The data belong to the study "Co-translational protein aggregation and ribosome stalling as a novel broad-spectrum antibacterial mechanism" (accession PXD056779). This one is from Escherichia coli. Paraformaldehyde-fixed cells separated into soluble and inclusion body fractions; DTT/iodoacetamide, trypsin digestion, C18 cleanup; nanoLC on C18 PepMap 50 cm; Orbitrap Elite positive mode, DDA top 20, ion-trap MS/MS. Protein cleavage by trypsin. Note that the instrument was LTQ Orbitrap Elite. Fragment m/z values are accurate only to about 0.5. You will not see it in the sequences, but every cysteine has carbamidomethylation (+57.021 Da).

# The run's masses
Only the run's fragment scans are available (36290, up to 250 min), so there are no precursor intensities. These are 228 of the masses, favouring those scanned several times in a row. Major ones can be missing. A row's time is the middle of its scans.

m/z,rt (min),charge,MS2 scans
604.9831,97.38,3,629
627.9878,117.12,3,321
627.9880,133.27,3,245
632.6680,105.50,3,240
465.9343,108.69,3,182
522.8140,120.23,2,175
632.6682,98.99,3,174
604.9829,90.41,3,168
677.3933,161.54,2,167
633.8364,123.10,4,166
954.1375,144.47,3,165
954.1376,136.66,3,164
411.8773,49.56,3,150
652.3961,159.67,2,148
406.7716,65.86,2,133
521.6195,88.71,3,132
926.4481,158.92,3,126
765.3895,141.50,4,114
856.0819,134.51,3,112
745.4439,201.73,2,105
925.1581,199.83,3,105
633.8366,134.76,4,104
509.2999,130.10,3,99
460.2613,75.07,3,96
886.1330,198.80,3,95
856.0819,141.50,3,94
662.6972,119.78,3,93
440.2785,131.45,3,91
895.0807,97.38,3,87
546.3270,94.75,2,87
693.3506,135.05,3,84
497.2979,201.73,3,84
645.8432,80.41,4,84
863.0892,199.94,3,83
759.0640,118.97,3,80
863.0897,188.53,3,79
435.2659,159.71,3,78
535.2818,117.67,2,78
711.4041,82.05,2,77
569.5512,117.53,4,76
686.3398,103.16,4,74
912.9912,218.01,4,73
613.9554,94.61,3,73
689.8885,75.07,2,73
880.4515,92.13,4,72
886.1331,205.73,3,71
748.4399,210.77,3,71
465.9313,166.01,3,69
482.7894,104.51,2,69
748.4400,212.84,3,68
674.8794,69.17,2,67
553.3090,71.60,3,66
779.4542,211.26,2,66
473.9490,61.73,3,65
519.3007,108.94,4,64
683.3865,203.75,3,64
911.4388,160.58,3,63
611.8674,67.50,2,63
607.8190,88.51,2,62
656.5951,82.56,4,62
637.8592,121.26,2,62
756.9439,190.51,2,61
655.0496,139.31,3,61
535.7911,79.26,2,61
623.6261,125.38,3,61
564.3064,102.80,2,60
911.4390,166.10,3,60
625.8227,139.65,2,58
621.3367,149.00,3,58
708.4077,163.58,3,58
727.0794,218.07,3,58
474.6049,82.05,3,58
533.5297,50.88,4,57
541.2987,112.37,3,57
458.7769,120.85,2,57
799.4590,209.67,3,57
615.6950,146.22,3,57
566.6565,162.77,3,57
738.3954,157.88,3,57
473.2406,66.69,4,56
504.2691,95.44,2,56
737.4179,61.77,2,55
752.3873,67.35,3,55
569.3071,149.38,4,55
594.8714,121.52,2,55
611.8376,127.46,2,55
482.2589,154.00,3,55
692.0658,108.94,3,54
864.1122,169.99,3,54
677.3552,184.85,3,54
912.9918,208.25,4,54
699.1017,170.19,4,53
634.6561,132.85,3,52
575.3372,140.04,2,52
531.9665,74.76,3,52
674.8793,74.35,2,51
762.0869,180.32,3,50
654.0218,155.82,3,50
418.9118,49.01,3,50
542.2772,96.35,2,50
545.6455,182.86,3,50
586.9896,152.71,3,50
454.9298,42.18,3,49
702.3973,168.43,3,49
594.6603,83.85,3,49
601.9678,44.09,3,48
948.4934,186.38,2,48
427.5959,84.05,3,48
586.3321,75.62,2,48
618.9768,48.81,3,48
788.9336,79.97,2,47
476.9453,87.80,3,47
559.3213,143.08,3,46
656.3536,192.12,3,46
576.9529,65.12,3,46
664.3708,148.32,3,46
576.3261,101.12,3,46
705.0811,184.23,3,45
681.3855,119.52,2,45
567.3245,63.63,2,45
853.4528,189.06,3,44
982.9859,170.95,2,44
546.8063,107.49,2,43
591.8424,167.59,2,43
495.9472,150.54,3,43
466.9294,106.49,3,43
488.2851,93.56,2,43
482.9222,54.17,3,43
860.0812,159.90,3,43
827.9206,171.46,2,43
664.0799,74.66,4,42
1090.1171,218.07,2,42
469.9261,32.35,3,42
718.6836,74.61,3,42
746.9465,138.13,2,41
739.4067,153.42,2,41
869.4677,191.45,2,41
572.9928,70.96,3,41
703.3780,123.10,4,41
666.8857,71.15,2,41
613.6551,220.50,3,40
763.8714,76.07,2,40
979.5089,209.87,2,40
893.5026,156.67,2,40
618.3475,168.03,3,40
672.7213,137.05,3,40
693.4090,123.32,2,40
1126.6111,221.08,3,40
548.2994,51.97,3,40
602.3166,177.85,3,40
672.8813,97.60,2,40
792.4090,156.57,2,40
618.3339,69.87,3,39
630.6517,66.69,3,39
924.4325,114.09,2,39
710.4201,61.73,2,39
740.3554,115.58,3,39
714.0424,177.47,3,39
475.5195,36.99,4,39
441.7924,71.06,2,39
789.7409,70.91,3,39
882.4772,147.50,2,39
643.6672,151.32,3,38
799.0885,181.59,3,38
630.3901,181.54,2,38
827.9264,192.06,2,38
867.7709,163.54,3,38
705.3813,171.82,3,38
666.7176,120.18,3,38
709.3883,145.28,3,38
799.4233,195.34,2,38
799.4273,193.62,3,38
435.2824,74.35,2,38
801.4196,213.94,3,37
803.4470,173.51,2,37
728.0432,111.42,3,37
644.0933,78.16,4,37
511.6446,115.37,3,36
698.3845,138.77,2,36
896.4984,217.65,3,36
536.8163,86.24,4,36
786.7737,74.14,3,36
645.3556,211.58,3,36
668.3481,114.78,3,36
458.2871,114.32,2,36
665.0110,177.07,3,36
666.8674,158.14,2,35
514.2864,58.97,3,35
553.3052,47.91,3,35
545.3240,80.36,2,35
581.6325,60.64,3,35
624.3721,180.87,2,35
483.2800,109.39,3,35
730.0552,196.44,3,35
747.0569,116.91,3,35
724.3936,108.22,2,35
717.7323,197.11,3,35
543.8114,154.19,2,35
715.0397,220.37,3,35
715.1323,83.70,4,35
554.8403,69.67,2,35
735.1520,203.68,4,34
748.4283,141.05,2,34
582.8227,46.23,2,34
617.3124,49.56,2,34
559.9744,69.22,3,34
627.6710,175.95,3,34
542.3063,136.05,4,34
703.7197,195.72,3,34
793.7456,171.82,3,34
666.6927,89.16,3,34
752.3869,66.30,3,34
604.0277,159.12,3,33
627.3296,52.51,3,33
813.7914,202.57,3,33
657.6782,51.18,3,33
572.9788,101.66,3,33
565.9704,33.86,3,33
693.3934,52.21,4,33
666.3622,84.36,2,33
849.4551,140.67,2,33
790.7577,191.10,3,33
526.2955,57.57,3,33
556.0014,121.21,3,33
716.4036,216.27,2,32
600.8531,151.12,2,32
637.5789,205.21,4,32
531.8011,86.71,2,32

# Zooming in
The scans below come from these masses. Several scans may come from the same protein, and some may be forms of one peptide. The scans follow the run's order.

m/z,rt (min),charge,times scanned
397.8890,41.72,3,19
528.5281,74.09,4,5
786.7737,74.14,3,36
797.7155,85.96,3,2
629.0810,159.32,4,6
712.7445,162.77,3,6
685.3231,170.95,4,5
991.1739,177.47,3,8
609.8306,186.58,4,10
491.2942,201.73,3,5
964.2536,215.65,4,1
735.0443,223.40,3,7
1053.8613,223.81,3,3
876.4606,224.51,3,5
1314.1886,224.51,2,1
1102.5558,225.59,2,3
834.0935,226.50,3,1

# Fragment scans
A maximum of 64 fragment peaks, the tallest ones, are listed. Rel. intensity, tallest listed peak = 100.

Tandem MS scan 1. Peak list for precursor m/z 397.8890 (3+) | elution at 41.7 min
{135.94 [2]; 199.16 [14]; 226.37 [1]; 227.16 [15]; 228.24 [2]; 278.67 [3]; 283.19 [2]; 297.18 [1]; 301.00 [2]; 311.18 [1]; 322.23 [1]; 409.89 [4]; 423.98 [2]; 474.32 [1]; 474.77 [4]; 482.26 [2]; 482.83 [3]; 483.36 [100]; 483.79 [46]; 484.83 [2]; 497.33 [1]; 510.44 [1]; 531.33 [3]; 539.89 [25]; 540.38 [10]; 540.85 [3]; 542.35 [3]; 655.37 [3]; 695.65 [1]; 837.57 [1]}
Possible peptides: {"ILFYTGVNHK": "90%", "(+42.01)-AIPAFGLGTFR": "5%"}
Source protein: Elongation factor G (fusA, P0A6N0)
Identified fragments for the leading candidate: 199.16 [a2], 227.16 [b2], 409.89 [y7²⁺], 483.36 [y8²⁺], 539.89 [y9²⁺], 655.37 [y6]

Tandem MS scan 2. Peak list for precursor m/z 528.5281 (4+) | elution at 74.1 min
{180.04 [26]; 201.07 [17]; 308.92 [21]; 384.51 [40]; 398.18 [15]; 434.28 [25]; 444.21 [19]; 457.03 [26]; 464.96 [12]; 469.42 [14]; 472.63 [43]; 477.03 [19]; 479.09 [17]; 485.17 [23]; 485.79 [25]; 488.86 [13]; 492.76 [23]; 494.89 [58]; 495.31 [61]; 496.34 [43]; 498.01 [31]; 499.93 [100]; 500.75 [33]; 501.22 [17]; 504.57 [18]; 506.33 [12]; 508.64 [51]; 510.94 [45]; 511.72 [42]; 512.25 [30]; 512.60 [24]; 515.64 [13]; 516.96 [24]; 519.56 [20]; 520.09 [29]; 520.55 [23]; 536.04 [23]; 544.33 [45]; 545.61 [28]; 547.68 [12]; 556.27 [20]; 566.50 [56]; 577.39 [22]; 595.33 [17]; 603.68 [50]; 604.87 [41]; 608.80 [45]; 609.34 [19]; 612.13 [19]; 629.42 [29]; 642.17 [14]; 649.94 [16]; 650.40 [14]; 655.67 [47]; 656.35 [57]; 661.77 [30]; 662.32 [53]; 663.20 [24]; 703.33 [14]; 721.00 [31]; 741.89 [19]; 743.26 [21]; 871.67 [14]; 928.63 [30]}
Possible peptides: {"DGNKVDLYGKAVGLHYFSK": "99%"}
Source protein: Outer membrane porin F (ompF, P02931)
Identified fragments: 398.18 [b4-NH3 or y6²⁺], 495.31 [y13³⁺], 544.33 [y4], 566.50 [y15³⁺ or y10-H2O²⁺], 603.68 [y11²⁺], 609.34 [y16³⁺], 629.42 [b6], 741.89 [y13²⁺]

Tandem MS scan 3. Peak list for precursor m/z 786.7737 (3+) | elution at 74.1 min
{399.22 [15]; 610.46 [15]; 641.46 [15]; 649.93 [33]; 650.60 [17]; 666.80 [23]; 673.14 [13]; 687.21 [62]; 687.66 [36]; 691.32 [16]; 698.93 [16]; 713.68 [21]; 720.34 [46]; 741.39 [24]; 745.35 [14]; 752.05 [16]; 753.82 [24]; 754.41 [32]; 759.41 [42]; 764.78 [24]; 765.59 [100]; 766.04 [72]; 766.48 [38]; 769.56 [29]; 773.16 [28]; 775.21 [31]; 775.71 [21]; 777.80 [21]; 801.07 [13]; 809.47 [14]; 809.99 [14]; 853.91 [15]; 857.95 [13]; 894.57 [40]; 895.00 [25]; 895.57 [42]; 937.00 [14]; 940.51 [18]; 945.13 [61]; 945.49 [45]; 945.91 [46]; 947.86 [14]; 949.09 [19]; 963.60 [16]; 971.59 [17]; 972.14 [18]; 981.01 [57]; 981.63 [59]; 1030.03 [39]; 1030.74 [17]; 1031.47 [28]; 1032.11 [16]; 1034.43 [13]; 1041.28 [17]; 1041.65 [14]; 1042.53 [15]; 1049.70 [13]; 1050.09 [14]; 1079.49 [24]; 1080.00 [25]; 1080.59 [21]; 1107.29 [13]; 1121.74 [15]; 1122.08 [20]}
Possible peptides: {"VTVVATGIGM(+15.99)DKRPEITLVTNK": "99%"}
Source protein: Cell division protein FtsZ (ftsZ, P0A9A8)
Identified fragments: 399.22 [b4], 649.93 [y11²⁺], 673.14 [b13²⁺], 687.21 [y19³⁺], 720.34 [y20³⁺], 741.39 [b8], 809.47 [y14²⁺], 894.57 [y16²⁺], 945.13 [y17²⁺], 981.01 [y18²⁺], 1030.03 [y19²⁺], 1049.70 [b20²⁺], 1079.49 [y20²⁺]

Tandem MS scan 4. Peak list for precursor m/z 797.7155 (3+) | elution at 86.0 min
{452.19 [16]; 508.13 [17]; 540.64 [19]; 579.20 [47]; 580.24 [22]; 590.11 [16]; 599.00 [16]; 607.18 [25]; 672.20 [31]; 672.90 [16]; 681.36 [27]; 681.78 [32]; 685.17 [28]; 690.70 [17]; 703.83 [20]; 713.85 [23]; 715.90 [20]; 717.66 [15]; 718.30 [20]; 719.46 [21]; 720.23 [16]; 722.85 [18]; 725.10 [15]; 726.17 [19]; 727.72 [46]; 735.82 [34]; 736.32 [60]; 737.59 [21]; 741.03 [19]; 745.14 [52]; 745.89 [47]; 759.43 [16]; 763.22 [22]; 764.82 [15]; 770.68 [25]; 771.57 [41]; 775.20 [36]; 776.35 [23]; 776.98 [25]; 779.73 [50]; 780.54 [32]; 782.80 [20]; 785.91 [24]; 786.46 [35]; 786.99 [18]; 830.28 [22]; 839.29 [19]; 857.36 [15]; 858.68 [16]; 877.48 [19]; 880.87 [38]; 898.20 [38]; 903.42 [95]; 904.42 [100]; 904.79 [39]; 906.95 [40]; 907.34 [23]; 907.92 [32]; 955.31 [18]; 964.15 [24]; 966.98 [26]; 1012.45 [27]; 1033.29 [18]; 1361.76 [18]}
Possible peptides: {"AGLGYVHNSLSNM(+15.99)QPQVAM(+15.99)WR": "90%"}
Source protein: Outer membrane protein assembly factor BamA (bamA, P0A942)
Identified fragments: 452.19 [y7²⁺], 508.13 [y3], 579.20 [y4], 580.24 [y4 M+1], 607.18 [b12²⁺], 690.70 [y11²⁺], 735.82 [b14-H2O²⁺], 745.14 [b14²⁺], 857.36 [b16²⁺], 903.42 [y7], 906.95 [b17²⁺], 1012.45 [b10]

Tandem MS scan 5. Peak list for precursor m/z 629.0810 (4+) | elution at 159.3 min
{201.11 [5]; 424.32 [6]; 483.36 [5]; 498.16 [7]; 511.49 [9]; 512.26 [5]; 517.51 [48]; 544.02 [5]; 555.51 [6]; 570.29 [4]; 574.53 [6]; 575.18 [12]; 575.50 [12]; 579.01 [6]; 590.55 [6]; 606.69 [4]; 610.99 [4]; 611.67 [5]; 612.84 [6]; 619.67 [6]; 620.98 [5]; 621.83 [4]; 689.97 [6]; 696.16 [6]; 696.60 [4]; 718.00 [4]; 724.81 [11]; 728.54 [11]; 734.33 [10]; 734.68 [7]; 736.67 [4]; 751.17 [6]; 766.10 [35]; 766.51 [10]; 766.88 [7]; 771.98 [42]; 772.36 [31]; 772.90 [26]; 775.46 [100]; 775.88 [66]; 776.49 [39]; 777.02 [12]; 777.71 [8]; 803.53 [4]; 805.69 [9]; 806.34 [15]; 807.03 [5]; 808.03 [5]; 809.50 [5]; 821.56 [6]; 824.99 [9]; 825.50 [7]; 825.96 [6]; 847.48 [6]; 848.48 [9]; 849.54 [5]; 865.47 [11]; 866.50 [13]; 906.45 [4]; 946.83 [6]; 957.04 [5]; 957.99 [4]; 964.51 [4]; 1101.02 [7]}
Possible peptides: {"VTLDTATYVPIDDDHKWVVLGR": "98%"}
Source protein: Outer membrane protein assembly factor BamA (bamA, P0A942)
Identified fragments: 201.11 [b2], 511.49 [y13-H2O³⁺], 517.51 [y13³⁺], 734.33 [y19³⁺], 766.51 [y13-H2O²⁺], 771.98 [y20³⁺], 775.46 [y13²⁺], 805.69 [y21³⁺], 824.99 [y14²⁺], 847.48 [b8-H2O], 865.47 [b8], 906.45 [y15²⁺], 957.04 [y16²⁺], 964.51 [b9]

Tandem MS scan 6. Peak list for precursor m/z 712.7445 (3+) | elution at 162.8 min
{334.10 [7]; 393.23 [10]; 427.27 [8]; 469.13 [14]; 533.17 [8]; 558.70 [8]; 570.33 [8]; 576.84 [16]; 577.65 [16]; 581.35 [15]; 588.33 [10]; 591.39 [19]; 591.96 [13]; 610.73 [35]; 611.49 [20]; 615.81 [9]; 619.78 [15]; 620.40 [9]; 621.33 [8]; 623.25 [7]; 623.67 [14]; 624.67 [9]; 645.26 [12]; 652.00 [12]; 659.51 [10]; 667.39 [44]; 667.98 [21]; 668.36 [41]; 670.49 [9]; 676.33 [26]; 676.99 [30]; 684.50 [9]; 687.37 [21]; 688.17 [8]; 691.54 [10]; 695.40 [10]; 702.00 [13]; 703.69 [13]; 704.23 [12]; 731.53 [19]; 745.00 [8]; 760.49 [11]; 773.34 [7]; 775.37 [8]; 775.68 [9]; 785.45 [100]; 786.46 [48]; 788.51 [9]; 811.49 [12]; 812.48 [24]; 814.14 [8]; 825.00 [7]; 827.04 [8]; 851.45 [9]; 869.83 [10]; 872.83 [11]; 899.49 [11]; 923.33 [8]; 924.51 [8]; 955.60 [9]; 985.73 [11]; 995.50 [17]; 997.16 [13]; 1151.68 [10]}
Possible peptides: {"RGANVTLVSGPVSLPTPPFVK": "99%"}
Source protein: Coenzyme A biosynthesis bifunctional protein CoaBC (coaBC, P0ABQ0)
Identified fragments: 393.23 [y3], 570.33 [y5-NH3], 581.35 [b6-H2O], 591.39 [y11²⁺], 610.73 [b13-H2O²⁺ or y12-H2O²⁺], 619.78 [y12²⁺ or b13²⁺], 667.39 [b14-H2O²⁺], 670.49 [y6-H2O], 676.33 [b14²⁺], 695.40 [b7-NH3], 775.68 [b16²⁺], 785.45 [y7], 786.46 [y7 M+1], 811.49 [b8], 869.83 [y17²⁺], 872.83 [b18²⁺], 955.60 [b10], 985.73 [y9], 995.50 [b20²⁺], 1151.68 [b12]

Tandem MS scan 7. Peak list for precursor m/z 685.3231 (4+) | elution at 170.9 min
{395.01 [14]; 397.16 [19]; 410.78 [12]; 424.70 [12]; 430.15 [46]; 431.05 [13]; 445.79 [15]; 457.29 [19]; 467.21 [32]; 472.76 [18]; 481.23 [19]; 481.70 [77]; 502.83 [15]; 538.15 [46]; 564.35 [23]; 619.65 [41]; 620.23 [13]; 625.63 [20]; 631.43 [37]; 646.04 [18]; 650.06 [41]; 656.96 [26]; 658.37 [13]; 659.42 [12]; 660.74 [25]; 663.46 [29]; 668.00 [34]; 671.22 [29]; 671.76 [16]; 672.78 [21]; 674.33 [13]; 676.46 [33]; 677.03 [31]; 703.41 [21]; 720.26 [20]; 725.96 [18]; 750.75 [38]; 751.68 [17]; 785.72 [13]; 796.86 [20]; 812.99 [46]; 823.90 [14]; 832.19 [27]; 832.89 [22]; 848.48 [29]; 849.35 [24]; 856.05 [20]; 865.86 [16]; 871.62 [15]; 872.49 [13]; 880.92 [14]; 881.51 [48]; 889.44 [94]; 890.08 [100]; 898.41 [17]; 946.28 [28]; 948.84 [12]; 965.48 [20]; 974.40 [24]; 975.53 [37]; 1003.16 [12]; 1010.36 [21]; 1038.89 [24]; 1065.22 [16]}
Possible peptides: {"FRPYVGAGINYTTFFDN(+0.98)GFNDHGK": "75%", "FRPYVGAGINYTTFFDNGFN(+0.98)DHGK": "20%"}
Source protein: Outer membrane protein W (ompW, P0A915)
Identified fragments for the leading candidate: 481.70 [b9²⁺], 564.35 [b4], 631.43 [y16³⁺], 650.06 [y11²⁺ or y17³⁺], 663.46 [b5], 703.41 [b6-NH3], 750.75 [y13²⁺], 848.48 [b8], 889.44 [y8], 946.28 [y16²⁺]

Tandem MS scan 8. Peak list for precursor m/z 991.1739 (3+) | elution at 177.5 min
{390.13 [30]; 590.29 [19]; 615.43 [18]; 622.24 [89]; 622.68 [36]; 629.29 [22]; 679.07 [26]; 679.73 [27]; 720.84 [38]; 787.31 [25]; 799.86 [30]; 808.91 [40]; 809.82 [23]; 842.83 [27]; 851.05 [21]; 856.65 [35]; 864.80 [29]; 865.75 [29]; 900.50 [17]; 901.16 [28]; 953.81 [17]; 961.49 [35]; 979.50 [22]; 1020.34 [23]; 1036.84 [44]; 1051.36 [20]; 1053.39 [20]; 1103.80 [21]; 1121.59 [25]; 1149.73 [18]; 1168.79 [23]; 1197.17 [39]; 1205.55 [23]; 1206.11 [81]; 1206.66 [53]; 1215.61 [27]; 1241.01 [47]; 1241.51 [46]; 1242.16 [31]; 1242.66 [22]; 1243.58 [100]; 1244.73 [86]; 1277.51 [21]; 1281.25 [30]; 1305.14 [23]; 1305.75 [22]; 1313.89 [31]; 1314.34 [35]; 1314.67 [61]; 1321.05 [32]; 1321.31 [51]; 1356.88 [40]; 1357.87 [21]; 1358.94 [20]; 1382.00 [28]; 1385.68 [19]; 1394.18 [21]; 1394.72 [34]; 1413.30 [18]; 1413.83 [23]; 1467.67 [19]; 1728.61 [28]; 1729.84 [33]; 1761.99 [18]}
Possible peptides: {"(+42.01)-MAGKATALNTNQLFAYLNREDIAEFK": "90%"}
Source protein: Putative major capsid protein (C4TIF1)
Identified fragments: 590.29 [y5-NH3], 622.24 [b12²⁺], 679.07 [b13²⁺], 808.91 [y13²⁺], 864.80 [y14²⁺], 900.50 [b9], 1036.84 [y17²⁺], 1121.59 [y9], 1215.61 [a12], 1243.58 [b12], 1244.73 [b12 M+1], 1356.88 [b13], 1357.87 [b13 M+1], 1413.30 [b25²⁺]

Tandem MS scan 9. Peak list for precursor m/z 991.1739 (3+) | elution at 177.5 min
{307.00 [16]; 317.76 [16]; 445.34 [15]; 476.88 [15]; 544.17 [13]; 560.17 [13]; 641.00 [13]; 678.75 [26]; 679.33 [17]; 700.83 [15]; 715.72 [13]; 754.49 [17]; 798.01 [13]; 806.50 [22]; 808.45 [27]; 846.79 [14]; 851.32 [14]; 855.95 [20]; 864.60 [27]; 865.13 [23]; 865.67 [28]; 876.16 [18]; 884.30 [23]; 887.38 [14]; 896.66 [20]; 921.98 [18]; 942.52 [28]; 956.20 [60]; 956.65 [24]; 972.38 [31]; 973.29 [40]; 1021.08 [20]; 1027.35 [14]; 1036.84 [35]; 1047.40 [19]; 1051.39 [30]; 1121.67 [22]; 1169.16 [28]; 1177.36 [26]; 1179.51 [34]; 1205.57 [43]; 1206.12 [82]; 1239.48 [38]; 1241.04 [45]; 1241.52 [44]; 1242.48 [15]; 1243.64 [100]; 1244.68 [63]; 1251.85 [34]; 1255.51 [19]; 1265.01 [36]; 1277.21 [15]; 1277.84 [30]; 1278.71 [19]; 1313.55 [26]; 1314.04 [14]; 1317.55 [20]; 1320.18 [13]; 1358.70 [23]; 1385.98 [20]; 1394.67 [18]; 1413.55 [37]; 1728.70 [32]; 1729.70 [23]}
The same precursor as scan 8 and at about the same time. Shared peaks include that scan's b12, b13²⁺, b25²⁺, y9, y13²⁺, y14²⁺ and y17²⁺.
Possible peptides: {"(+42.01)-MAGKATALNTNQLFAYLNREDIAEFK": "90%"}
Source protein: Putative major capsid protein (C4TIF1)
Identified fragments: 678.75 [b13²⁺], 808.45 [y13²⁺], 851.32 [y7], 855.95 [y14-H2O²⁺], 865.13 [y14²⁺], 1036.84 [y17²⁺], 1121.67 [y9], 1239.48 [b22²⁺], 1243.64 [b12], 1244.68 [b12 M+1], 1413.55 [b25²⁺], 1728.70 [y14], 1729.70 [y14 M+1]

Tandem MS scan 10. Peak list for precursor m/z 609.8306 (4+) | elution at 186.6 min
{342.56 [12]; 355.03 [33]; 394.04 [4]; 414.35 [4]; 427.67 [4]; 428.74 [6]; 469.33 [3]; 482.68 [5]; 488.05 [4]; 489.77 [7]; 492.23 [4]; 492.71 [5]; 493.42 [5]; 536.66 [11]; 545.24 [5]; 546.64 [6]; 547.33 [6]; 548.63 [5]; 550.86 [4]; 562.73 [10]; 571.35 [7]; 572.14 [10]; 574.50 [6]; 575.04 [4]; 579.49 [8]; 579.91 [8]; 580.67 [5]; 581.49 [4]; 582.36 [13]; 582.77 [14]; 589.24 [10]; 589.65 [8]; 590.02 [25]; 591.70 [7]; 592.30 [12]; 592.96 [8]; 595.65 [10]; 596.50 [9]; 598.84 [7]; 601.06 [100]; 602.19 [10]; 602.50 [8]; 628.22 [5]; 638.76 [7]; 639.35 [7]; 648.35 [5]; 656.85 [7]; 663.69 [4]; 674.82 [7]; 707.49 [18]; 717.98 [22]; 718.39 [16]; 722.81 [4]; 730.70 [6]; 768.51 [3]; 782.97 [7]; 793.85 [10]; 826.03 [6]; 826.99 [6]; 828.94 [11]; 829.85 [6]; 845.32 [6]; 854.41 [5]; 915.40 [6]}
Possible peptides: {"RPM(+15.99)AVGTGSESAIAEALLAHLGLR": "99%"}
Source protein: Fructose-1-phosphate phosphatase YqaB (yqaB, P77475)
Identified fragments: 571.35 [b5], 582.36 [y11²⁺], 717.98 [y14²⁺]

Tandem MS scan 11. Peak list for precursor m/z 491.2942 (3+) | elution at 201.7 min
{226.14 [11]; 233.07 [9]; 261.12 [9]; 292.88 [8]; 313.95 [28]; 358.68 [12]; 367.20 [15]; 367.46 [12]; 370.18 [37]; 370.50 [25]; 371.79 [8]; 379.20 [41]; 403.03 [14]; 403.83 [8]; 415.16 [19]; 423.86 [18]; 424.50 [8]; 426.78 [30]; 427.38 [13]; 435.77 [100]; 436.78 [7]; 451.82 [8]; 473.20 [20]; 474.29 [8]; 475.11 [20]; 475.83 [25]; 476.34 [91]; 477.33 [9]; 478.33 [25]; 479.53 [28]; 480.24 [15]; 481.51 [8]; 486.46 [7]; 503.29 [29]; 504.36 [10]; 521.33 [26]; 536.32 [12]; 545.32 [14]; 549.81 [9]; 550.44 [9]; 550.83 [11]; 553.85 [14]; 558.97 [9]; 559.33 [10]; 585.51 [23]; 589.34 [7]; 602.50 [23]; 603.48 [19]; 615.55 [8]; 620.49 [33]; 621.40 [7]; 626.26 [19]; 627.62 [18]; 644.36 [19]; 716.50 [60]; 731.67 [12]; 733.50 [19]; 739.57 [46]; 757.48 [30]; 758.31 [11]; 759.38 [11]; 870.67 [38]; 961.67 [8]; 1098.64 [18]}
Possible peptides: {"MILGKTIAELNLR": "90%"}
Source protein: Tyrosine-protein kinase etk (etk, Q8XC28)
Identified fragments: 358.68 [y6²⁺], 370.18 [b7-H2O²⁺], 379.20 [b7²⁺], 479.53 [b9²⁺], 626.26 [y5-H2O or b6-H2O], 644.36 [y5 or b6], 757.48 [b7], 758.31 [b7 M+1]

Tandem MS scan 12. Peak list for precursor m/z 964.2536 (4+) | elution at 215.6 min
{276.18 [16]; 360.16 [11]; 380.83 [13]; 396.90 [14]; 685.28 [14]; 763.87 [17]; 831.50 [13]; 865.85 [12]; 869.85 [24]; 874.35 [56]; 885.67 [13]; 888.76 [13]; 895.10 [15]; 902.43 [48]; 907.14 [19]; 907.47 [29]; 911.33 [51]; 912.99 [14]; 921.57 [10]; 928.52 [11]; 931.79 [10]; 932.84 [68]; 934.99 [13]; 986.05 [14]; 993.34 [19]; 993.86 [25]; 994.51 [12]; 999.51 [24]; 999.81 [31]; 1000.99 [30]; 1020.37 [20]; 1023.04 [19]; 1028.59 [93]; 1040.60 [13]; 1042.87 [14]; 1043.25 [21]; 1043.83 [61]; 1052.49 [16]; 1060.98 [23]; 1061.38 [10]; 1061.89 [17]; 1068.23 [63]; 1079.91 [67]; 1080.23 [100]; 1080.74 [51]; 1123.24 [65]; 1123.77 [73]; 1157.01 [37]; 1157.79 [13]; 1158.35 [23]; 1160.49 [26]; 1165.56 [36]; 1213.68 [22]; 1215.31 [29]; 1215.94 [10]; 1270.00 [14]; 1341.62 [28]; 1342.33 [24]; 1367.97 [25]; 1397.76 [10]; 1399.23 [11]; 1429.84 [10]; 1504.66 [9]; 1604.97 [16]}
Possible peptides: {"LVFQEGVSAEIQQINIVGNHAFTTDELISHFQLR": "90%"}
Source protein: Outer membrane protein assembly factor BamA (bamA, P0A942)
Identified fragments: 360.16 [b3], 885.67 [b16²⁺], 934.99 [b17²⁺], 993.86 [y17²⁺], 1043.25 [y18²⁺], 1060.98 [y28³⁺], 1080.23 [y29³⁺ or b20-H2O²⁺], 1123.24 [y30³⁺], 1157.01 [y20²⁺], 1165.56 [y31³⁺], 1341.62 [y23²⁺ or y11-NH3], 1397.76 [y24²⁺], 1429.84 [b13]

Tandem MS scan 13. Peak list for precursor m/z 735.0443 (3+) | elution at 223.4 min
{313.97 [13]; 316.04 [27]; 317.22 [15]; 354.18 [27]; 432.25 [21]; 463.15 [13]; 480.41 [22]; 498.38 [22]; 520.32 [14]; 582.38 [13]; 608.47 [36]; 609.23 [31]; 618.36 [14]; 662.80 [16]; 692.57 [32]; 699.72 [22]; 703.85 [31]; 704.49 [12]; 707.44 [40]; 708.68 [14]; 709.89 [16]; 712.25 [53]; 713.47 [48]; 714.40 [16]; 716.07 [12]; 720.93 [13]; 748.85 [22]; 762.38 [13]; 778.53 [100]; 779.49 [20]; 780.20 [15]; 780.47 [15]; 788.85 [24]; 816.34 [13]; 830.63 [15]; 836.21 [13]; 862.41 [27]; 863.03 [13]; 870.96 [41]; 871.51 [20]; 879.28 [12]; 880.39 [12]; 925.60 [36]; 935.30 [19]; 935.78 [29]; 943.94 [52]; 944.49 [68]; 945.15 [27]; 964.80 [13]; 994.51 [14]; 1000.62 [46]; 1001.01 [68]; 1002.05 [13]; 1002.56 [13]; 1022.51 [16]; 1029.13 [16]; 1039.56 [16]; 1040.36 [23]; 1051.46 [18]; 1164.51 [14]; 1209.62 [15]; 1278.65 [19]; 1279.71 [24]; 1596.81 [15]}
Possible peptides: {"NSNFFGLVDGLNFAVQYLGK": "99%"}
Source protein: Outer membrane porin F (ompF, P02931)
Identified fragments: 480.41 [y4], 520.32 [y9²⁺], 582.38 [a5], 608.47 [y5], 662.80 [y12²⁺], 707.44 [y6], 712.25 [y13²⁺], 748.85 [b14²⁺], 762.38 [b7-H2O], 778.53 [y7], 779.49 [y7 M+1], 870.96 [y16²⁺], 925.60 [y8], 943.94 [b17²⁺], 994.51 [b9], 1000.62 [b18²⁺], 1029.13 [b19²⁺], 1039.56 [y9], 1051.46 [b10], 1164.51 [b11], 1209.62 [y11], 1278.65 [b12]

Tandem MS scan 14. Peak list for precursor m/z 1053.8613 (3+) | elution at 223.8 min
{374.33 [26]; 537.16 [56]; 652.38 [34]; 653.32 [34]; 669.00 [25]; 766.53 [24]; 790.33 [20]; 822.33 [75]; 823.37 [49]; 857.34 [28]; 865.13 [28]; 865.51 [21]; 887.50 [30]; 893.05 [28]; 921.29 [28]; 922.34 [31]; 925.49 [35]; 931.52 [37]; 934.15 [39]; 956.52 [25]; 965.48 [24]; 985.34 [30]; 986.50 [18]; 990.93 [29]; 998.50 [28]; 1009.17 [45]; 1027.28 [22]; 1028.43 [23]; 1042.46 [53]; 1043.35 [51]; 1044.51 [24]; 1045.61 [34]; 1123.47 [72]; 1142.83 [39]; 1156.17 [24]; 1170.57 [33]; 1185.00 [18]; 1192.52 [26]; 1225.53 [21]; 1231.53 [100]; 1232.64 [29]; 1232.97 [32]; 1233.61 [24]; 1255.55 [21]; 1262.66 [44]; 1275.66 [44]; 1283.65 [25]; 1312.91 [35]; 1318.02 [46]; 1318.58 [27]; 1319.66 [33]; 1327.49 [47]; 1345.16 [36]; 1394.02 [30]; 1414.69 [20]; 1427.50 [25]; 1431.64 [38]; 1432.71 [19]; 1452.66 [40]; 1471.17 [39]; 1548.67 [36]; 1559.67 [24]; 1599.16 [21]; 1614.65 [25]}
Possible peptides: {"EVNVPVEFIGFSIPDEFVVGYGIDYAQR": "90%"}
Source protein: Hypoxanthine phosphoribosyltransferase (hpt, P0A9M2)
Identified fragments: 537.16 [y4], 652.38 [y5], 822.33 [y7], 823.37 [y7 M+1], 865.13 [y15²⁺], 921.29 [y16²⁺], 985.34 [y8], 986.50 [y8 M+1], 1042.46 [y9], 1123.47 [y20²⁺], 1231.53 [b11], 1232.64 [b11 M+1], 1318.58 [b12], 1394.02 [b25²⁺], 1414.69 [b13-NH3], 1431.64 [b13], 1432.71 [b13 M+1], 1614.65 [y14-NH3]

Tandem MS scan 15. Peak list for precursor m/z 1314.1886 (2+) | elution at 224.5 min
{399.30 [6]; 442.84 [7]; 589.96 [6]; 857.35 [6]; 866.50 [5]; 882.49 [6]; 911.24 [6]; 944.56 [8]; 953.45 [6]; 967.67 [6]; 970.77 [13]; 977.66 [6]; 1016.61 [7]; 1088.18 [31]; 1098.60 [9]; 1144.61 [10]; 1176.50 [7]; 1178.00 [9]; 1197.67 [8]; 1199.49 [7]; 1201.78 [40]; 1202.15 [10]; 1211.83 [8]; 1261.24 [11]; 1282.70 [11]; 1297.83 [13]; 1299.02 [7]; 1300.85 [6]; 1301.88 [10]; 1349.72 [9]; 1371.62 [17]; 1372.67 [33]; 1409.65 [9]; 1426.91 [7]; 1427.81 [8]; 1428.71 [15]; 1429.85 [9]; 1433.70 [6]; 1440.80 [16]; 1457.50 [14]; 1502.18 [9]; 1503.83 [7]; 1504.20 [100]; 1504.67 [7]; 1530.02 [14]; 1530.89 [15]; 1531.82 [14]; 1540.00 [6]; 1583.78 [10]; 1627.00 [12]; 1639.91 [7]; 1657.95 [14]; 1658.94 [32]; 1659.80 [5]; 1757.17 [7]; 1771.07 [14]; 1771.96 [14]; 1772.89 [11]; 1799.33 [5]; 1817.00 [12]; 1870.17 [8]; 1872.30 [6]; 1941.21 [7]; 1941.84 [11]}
Possible peptides: {"SEGWNIAVLGATGAVGEALLETLAER": "90%"}
Source protein: USG-1 protein (usg, P08390)
Identified fragments: 857.35 [b8], 944.56 [y8], 953.45 [b9-NH3], 970.77 [b9], 1098.60 [b11], 1144.61 [y10], 1178.00 [y23²⁺], 1199.49 [b12], 1201.78 [y11], 1282.70 [y12-H2O], 1300.85 [y12], 1371.62 [y13], 1426.91 [b15], 1428.71 [y14], 1429.85 [y14 M+1], 1530.02 [y15], 1530.89 [y15 M+1], 1583.78 [y16-NH3], 1639.91 [y17-H2O], 1657.95 [y17], 1771.07 [y18], 1771.96 [y18 M+1], 1870.17 [y19], 1941.21 [y20]

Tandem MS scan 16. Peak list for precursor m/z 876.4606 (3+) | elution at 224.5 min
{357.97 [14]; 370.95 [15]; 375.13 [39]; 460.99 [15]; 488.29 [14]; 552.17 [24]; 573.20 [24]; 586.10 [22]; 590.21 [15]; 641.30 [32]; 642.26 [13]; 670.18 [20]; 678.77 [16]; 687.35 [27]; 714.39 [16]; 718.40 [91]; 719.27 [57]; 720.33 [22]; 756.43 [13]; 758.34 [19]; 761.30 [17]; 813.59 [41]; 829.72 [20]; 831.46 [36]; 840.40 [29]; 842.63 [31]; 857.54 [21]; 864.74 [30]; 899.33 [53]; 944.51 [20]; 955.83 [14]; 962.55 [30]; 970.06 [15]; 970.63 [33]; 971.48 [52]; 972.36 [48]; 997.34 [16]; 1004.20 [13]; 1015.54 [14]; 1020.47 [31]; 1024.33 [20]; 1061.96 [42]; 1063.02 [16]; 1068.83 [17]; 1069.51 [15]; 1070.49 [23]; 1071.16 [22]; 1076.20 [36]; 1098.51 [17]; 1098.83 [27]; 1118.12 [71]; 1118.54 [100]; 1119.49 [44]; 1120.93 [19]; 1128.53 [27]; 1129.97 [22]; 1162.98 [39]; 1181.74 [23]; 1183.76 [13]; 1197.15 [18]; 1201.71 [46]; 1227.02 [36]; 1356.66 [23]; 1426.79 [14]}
The same neutral mass as scan 15, at another charge and at about the same time. Shared peaks include that scan's b8, b9, b11, b15, y8 and y11.
Possible peptides: {"SEGWNIAVLGATGAVGEALLETLAER": "99%"}
Source protein: USG-1 protein (usg, P08390)
Identified fragments: 375.13 [y3], 488.29 [y4], 687.35 [b6], 718.40 [y6], 756.43 [y15-H2O²⁺], 758.34 [b7], 829.72 [y17²⁺], 831.46 [y7], 840.40 [b8-NH3], 842.63 [b18²⁺], 857.54 [b8], 899.33 [b19²⁺], 944.51 [y8], 955.83 [b20²⁺], 970.63 [b9], 971.48 [y20²⁺], 1015.54 [y9], 1020.47 [b21²⁺], 1070.49 [b22²⁺], 1098.51 [b11], 1118.12 [b23-H2O²⁺], 1162.98 [b24²⁺], 1197.15 [y24-H2O²⁺], 1201.71 [y11], 1227.02 [b25²⁺], 1426.79 [b15]

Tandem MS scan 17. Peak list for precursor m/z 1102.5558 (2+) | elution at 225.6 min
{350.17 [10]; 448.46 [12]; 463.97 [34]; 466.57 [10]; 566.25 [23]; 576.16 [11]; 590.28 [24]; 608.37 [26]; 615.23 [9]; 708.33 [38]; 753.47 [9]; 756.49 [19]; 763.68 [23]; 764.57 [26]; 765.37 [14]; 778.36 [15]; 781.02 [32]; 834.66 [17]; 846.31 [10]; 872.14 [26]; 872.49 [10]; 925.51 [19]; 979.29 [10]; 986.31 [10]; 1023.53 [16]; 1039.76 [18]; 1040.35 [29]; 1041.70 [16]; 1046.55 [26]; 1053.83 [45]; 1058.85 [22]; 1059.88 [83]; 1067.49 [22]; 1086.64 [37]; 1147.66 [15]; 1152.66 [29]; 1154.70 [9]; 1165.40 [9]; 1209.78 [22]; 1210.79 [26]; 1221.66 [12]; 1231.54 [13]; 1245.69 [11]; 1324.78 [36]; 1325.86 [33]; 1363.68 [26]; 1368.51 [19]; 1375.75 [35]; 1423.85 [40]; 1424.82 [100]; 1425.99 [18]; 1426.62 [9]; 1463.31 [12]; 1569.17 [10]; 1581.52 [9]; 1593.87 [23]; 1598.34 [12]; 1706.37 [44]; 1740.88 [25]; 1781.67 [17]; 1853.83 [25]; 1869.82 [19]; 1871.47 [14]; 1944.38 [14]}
Compared with scan 13, this peptide measures about 0.99 Da heavier. Recurring here: scan 13's y5, y7, y8, y9 and y11.
Possible peptides: {"NSN(+0.98)FFGLVDGLNFAVQYLGK": "50%", "N(+0.98)SNFFGLVDGLNFAVQYLGK": "45%"}
Source protein: Outer membrane porin F (ompF, P02931)
Identified fragments for the leading candidate: 463.97 [b4], 590.28 [y5-H2O], 608.37 [y5], 753.47 [a7], 778.36 [y7], 781.02 [b7], 925.51 [y8], 1039.76 [y9], 1147.66 [b11-H2O], 1152.66 [y10], 1165.40 [b11], 1209.78 [y11], 1324.78 [y12], 1325.86 [y12 M+1], 1423.85 [y13], 1426.62 [b13], 1593.87 [y15], 1740.88 [y16], 1869.82 [b17-H2O]

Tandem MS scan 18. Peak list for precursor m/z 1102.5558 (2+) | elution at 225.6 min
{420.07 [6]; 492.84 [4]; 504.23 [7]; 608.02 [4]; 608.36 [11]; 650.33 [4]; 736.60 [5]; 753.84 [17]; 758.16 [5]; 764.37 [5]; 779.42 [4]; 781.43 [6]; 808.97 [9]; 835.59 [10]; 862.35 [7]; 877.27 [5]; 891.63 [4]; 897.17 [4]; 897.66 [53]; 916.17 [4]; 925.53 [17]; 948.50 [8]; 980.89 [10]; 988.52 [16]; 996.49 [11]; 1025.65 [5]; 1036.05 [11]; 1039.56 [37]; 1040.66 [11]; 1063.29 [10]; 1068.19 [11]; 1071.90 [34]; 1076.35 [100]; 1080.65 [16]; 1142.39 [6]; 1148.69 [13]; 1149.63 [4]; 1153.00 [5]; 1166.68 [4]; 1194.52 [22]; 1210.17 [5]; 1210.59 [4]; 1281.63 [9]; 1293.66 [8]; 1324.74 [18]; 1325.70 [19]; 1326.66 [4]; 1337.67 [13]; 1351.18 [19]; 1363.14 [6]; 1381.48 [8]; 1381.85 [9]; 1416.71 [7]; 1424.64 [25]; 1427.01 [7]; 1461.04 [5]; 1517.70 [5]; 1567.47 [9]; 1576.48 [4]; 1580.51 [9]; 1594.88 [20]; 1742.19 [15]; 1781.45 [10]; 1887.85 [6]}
Possible peptides: {"NSNFFGLVDGLN(+0.98)FAVQYLGK": "50%"}
Source protein: Outer membrane porin F (ompF, P02931), if the peptide is right
Identified fragments: 608.36 [y5], 650.33 [b6-NH3], 862.35 [b8-NH3], 925.53 [y8], 1210.59 [y11], 1325.70 [y12], 1326.66 [y12 M+1], 1424.64 [y13], 1594.88 [y15], 1887.85 [b17]

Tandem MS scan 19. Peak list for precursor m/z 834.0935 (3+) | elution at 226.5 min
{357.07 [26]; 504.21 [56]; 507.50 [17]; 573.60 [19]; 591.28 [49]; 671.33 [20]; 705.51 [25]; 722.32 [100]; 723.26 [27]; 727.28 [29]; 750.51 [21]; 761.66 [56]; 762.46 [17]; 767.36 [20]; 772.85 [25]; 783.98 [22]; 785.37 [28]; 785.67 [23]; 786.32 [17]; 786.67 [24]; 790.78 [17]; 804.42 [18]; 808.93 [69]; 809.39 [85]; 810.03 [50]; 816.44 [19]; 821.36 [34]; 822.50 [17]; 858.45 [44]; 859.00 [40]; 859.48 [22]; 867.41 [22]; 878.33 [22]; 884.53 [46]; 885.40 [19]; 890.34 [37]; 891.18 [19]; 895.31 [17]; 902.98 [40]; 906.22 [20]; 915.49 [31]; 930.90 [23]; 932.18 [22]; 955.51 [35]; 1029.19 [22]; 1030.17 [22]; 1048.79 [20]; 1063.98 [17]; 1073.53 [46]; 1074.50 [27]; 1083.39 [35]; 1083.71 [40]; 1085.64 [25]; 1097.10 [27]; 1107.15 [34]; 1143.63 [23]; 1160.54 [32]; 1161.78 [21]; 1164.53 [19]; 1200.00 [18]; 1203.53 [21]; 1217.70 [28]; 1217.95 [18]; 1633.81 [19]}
Possible peptides: {"GSLVSDLIVYLGSIDFVMSDVDR": "99%"}
Source protein: NADH-quinone oxidoreductase subunit C/D (nuoC, Q8XCW9)
Identified fragments: 357.07 [b4], 504.21 [y4], 591.28 [y5], 722.32 [y6], 723.26 [y6 M+1], 727.28 [y13²⁺], 767.36 [b15²⁺ or b8-H2O], 785.37 [b8], 804.42 [y7-NH3], 808.93 [y14²⁺], 821.36 [y7], 822.50 [y7 M+1], 858.45 [y15²⁺], 884.53 [b9], 885.40 [b9 M+1], 890.34 [b17²⁺], 955.51 [b18²⁺], 1029.19 [y18²⁺], 1083.39 [y9], 1097.10 [b21-H2O²⁺], 1160.54 [b11], 1217.70 [b12]

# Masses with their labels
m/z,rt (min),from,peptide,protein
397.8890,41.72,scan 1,ILFYTGVNHK,fusA
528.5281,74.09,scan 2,DGNKVDLYGKAVGLHYFSK,ompF
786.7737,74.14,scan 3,VTVVATGIGM(+15.99)DKRPEITLVTNK,ftsZ
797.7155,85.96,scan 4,AGLGYVHNSLSNM(+15.99)QPQVAM(+15.99)WR,bamA
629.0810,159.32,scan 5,VTLDTATYVPIDDDHKWVVLGR,bamA
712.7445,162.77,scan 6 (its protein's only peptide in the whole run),RGANVTLVSGPVSLPTPPFVK,coaBC (rests on one peptide)
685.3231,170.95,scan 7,FRPYVGAGINYTTFFDN(+0.98)GFNDHGK (site uncertain),ompW
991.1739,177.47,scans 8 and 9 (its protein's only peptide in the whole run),(+42.01)-MAGKATALNTNQLFAYLNREDIAEFK,Putative major capsid protein (C4TIF1) (rests on one peptide)
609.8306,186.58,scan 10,RPM(+15.99)AVGTGSESAIAEALLAHLGLR,yqaB
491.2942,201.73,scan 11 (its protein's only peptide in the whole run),MILGKTIAELNLR,etk (rests on one peptide)
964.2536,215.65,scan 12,LVFQEGVSAEIQQINIVGNHAFTTDELISHFQLR,bamA
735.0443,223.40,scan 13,NSNFFGLVDGLNFAVQYLGK,ompF
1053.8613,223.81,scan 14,EVNVPVEFIGFSIPDEFVVGYGIDYAQR,hpt
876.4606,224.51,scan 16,SEGWNIAVLGATGAVGEALLETLAER,usg
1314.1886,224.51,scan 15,SEGWNIAVLGATGAVGEALLETLAER,usg
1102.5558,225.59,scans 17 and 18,NSN(+0.98)FFGLVDGLNFAVQYLGK (site uncertain),ompF
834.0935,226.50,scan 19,GSLVSDLIVYLGSIDFVMSDVDR,nuoC

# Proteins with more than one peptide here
- Scans 2, 13 and 17: 2 peptides of Outer membrane porin F (ompF, P02931). These scans cover residues 29-47 and 163-182 of its 362 residues. Scan 18 may belong here too.
- Scans 4, 5 and 12: 3 peptides of Outer membrane protein assembly factor BamA (bamA, P0A942). These scans cover residues 167-200, 527-547 and 611-632 of its 810 residues.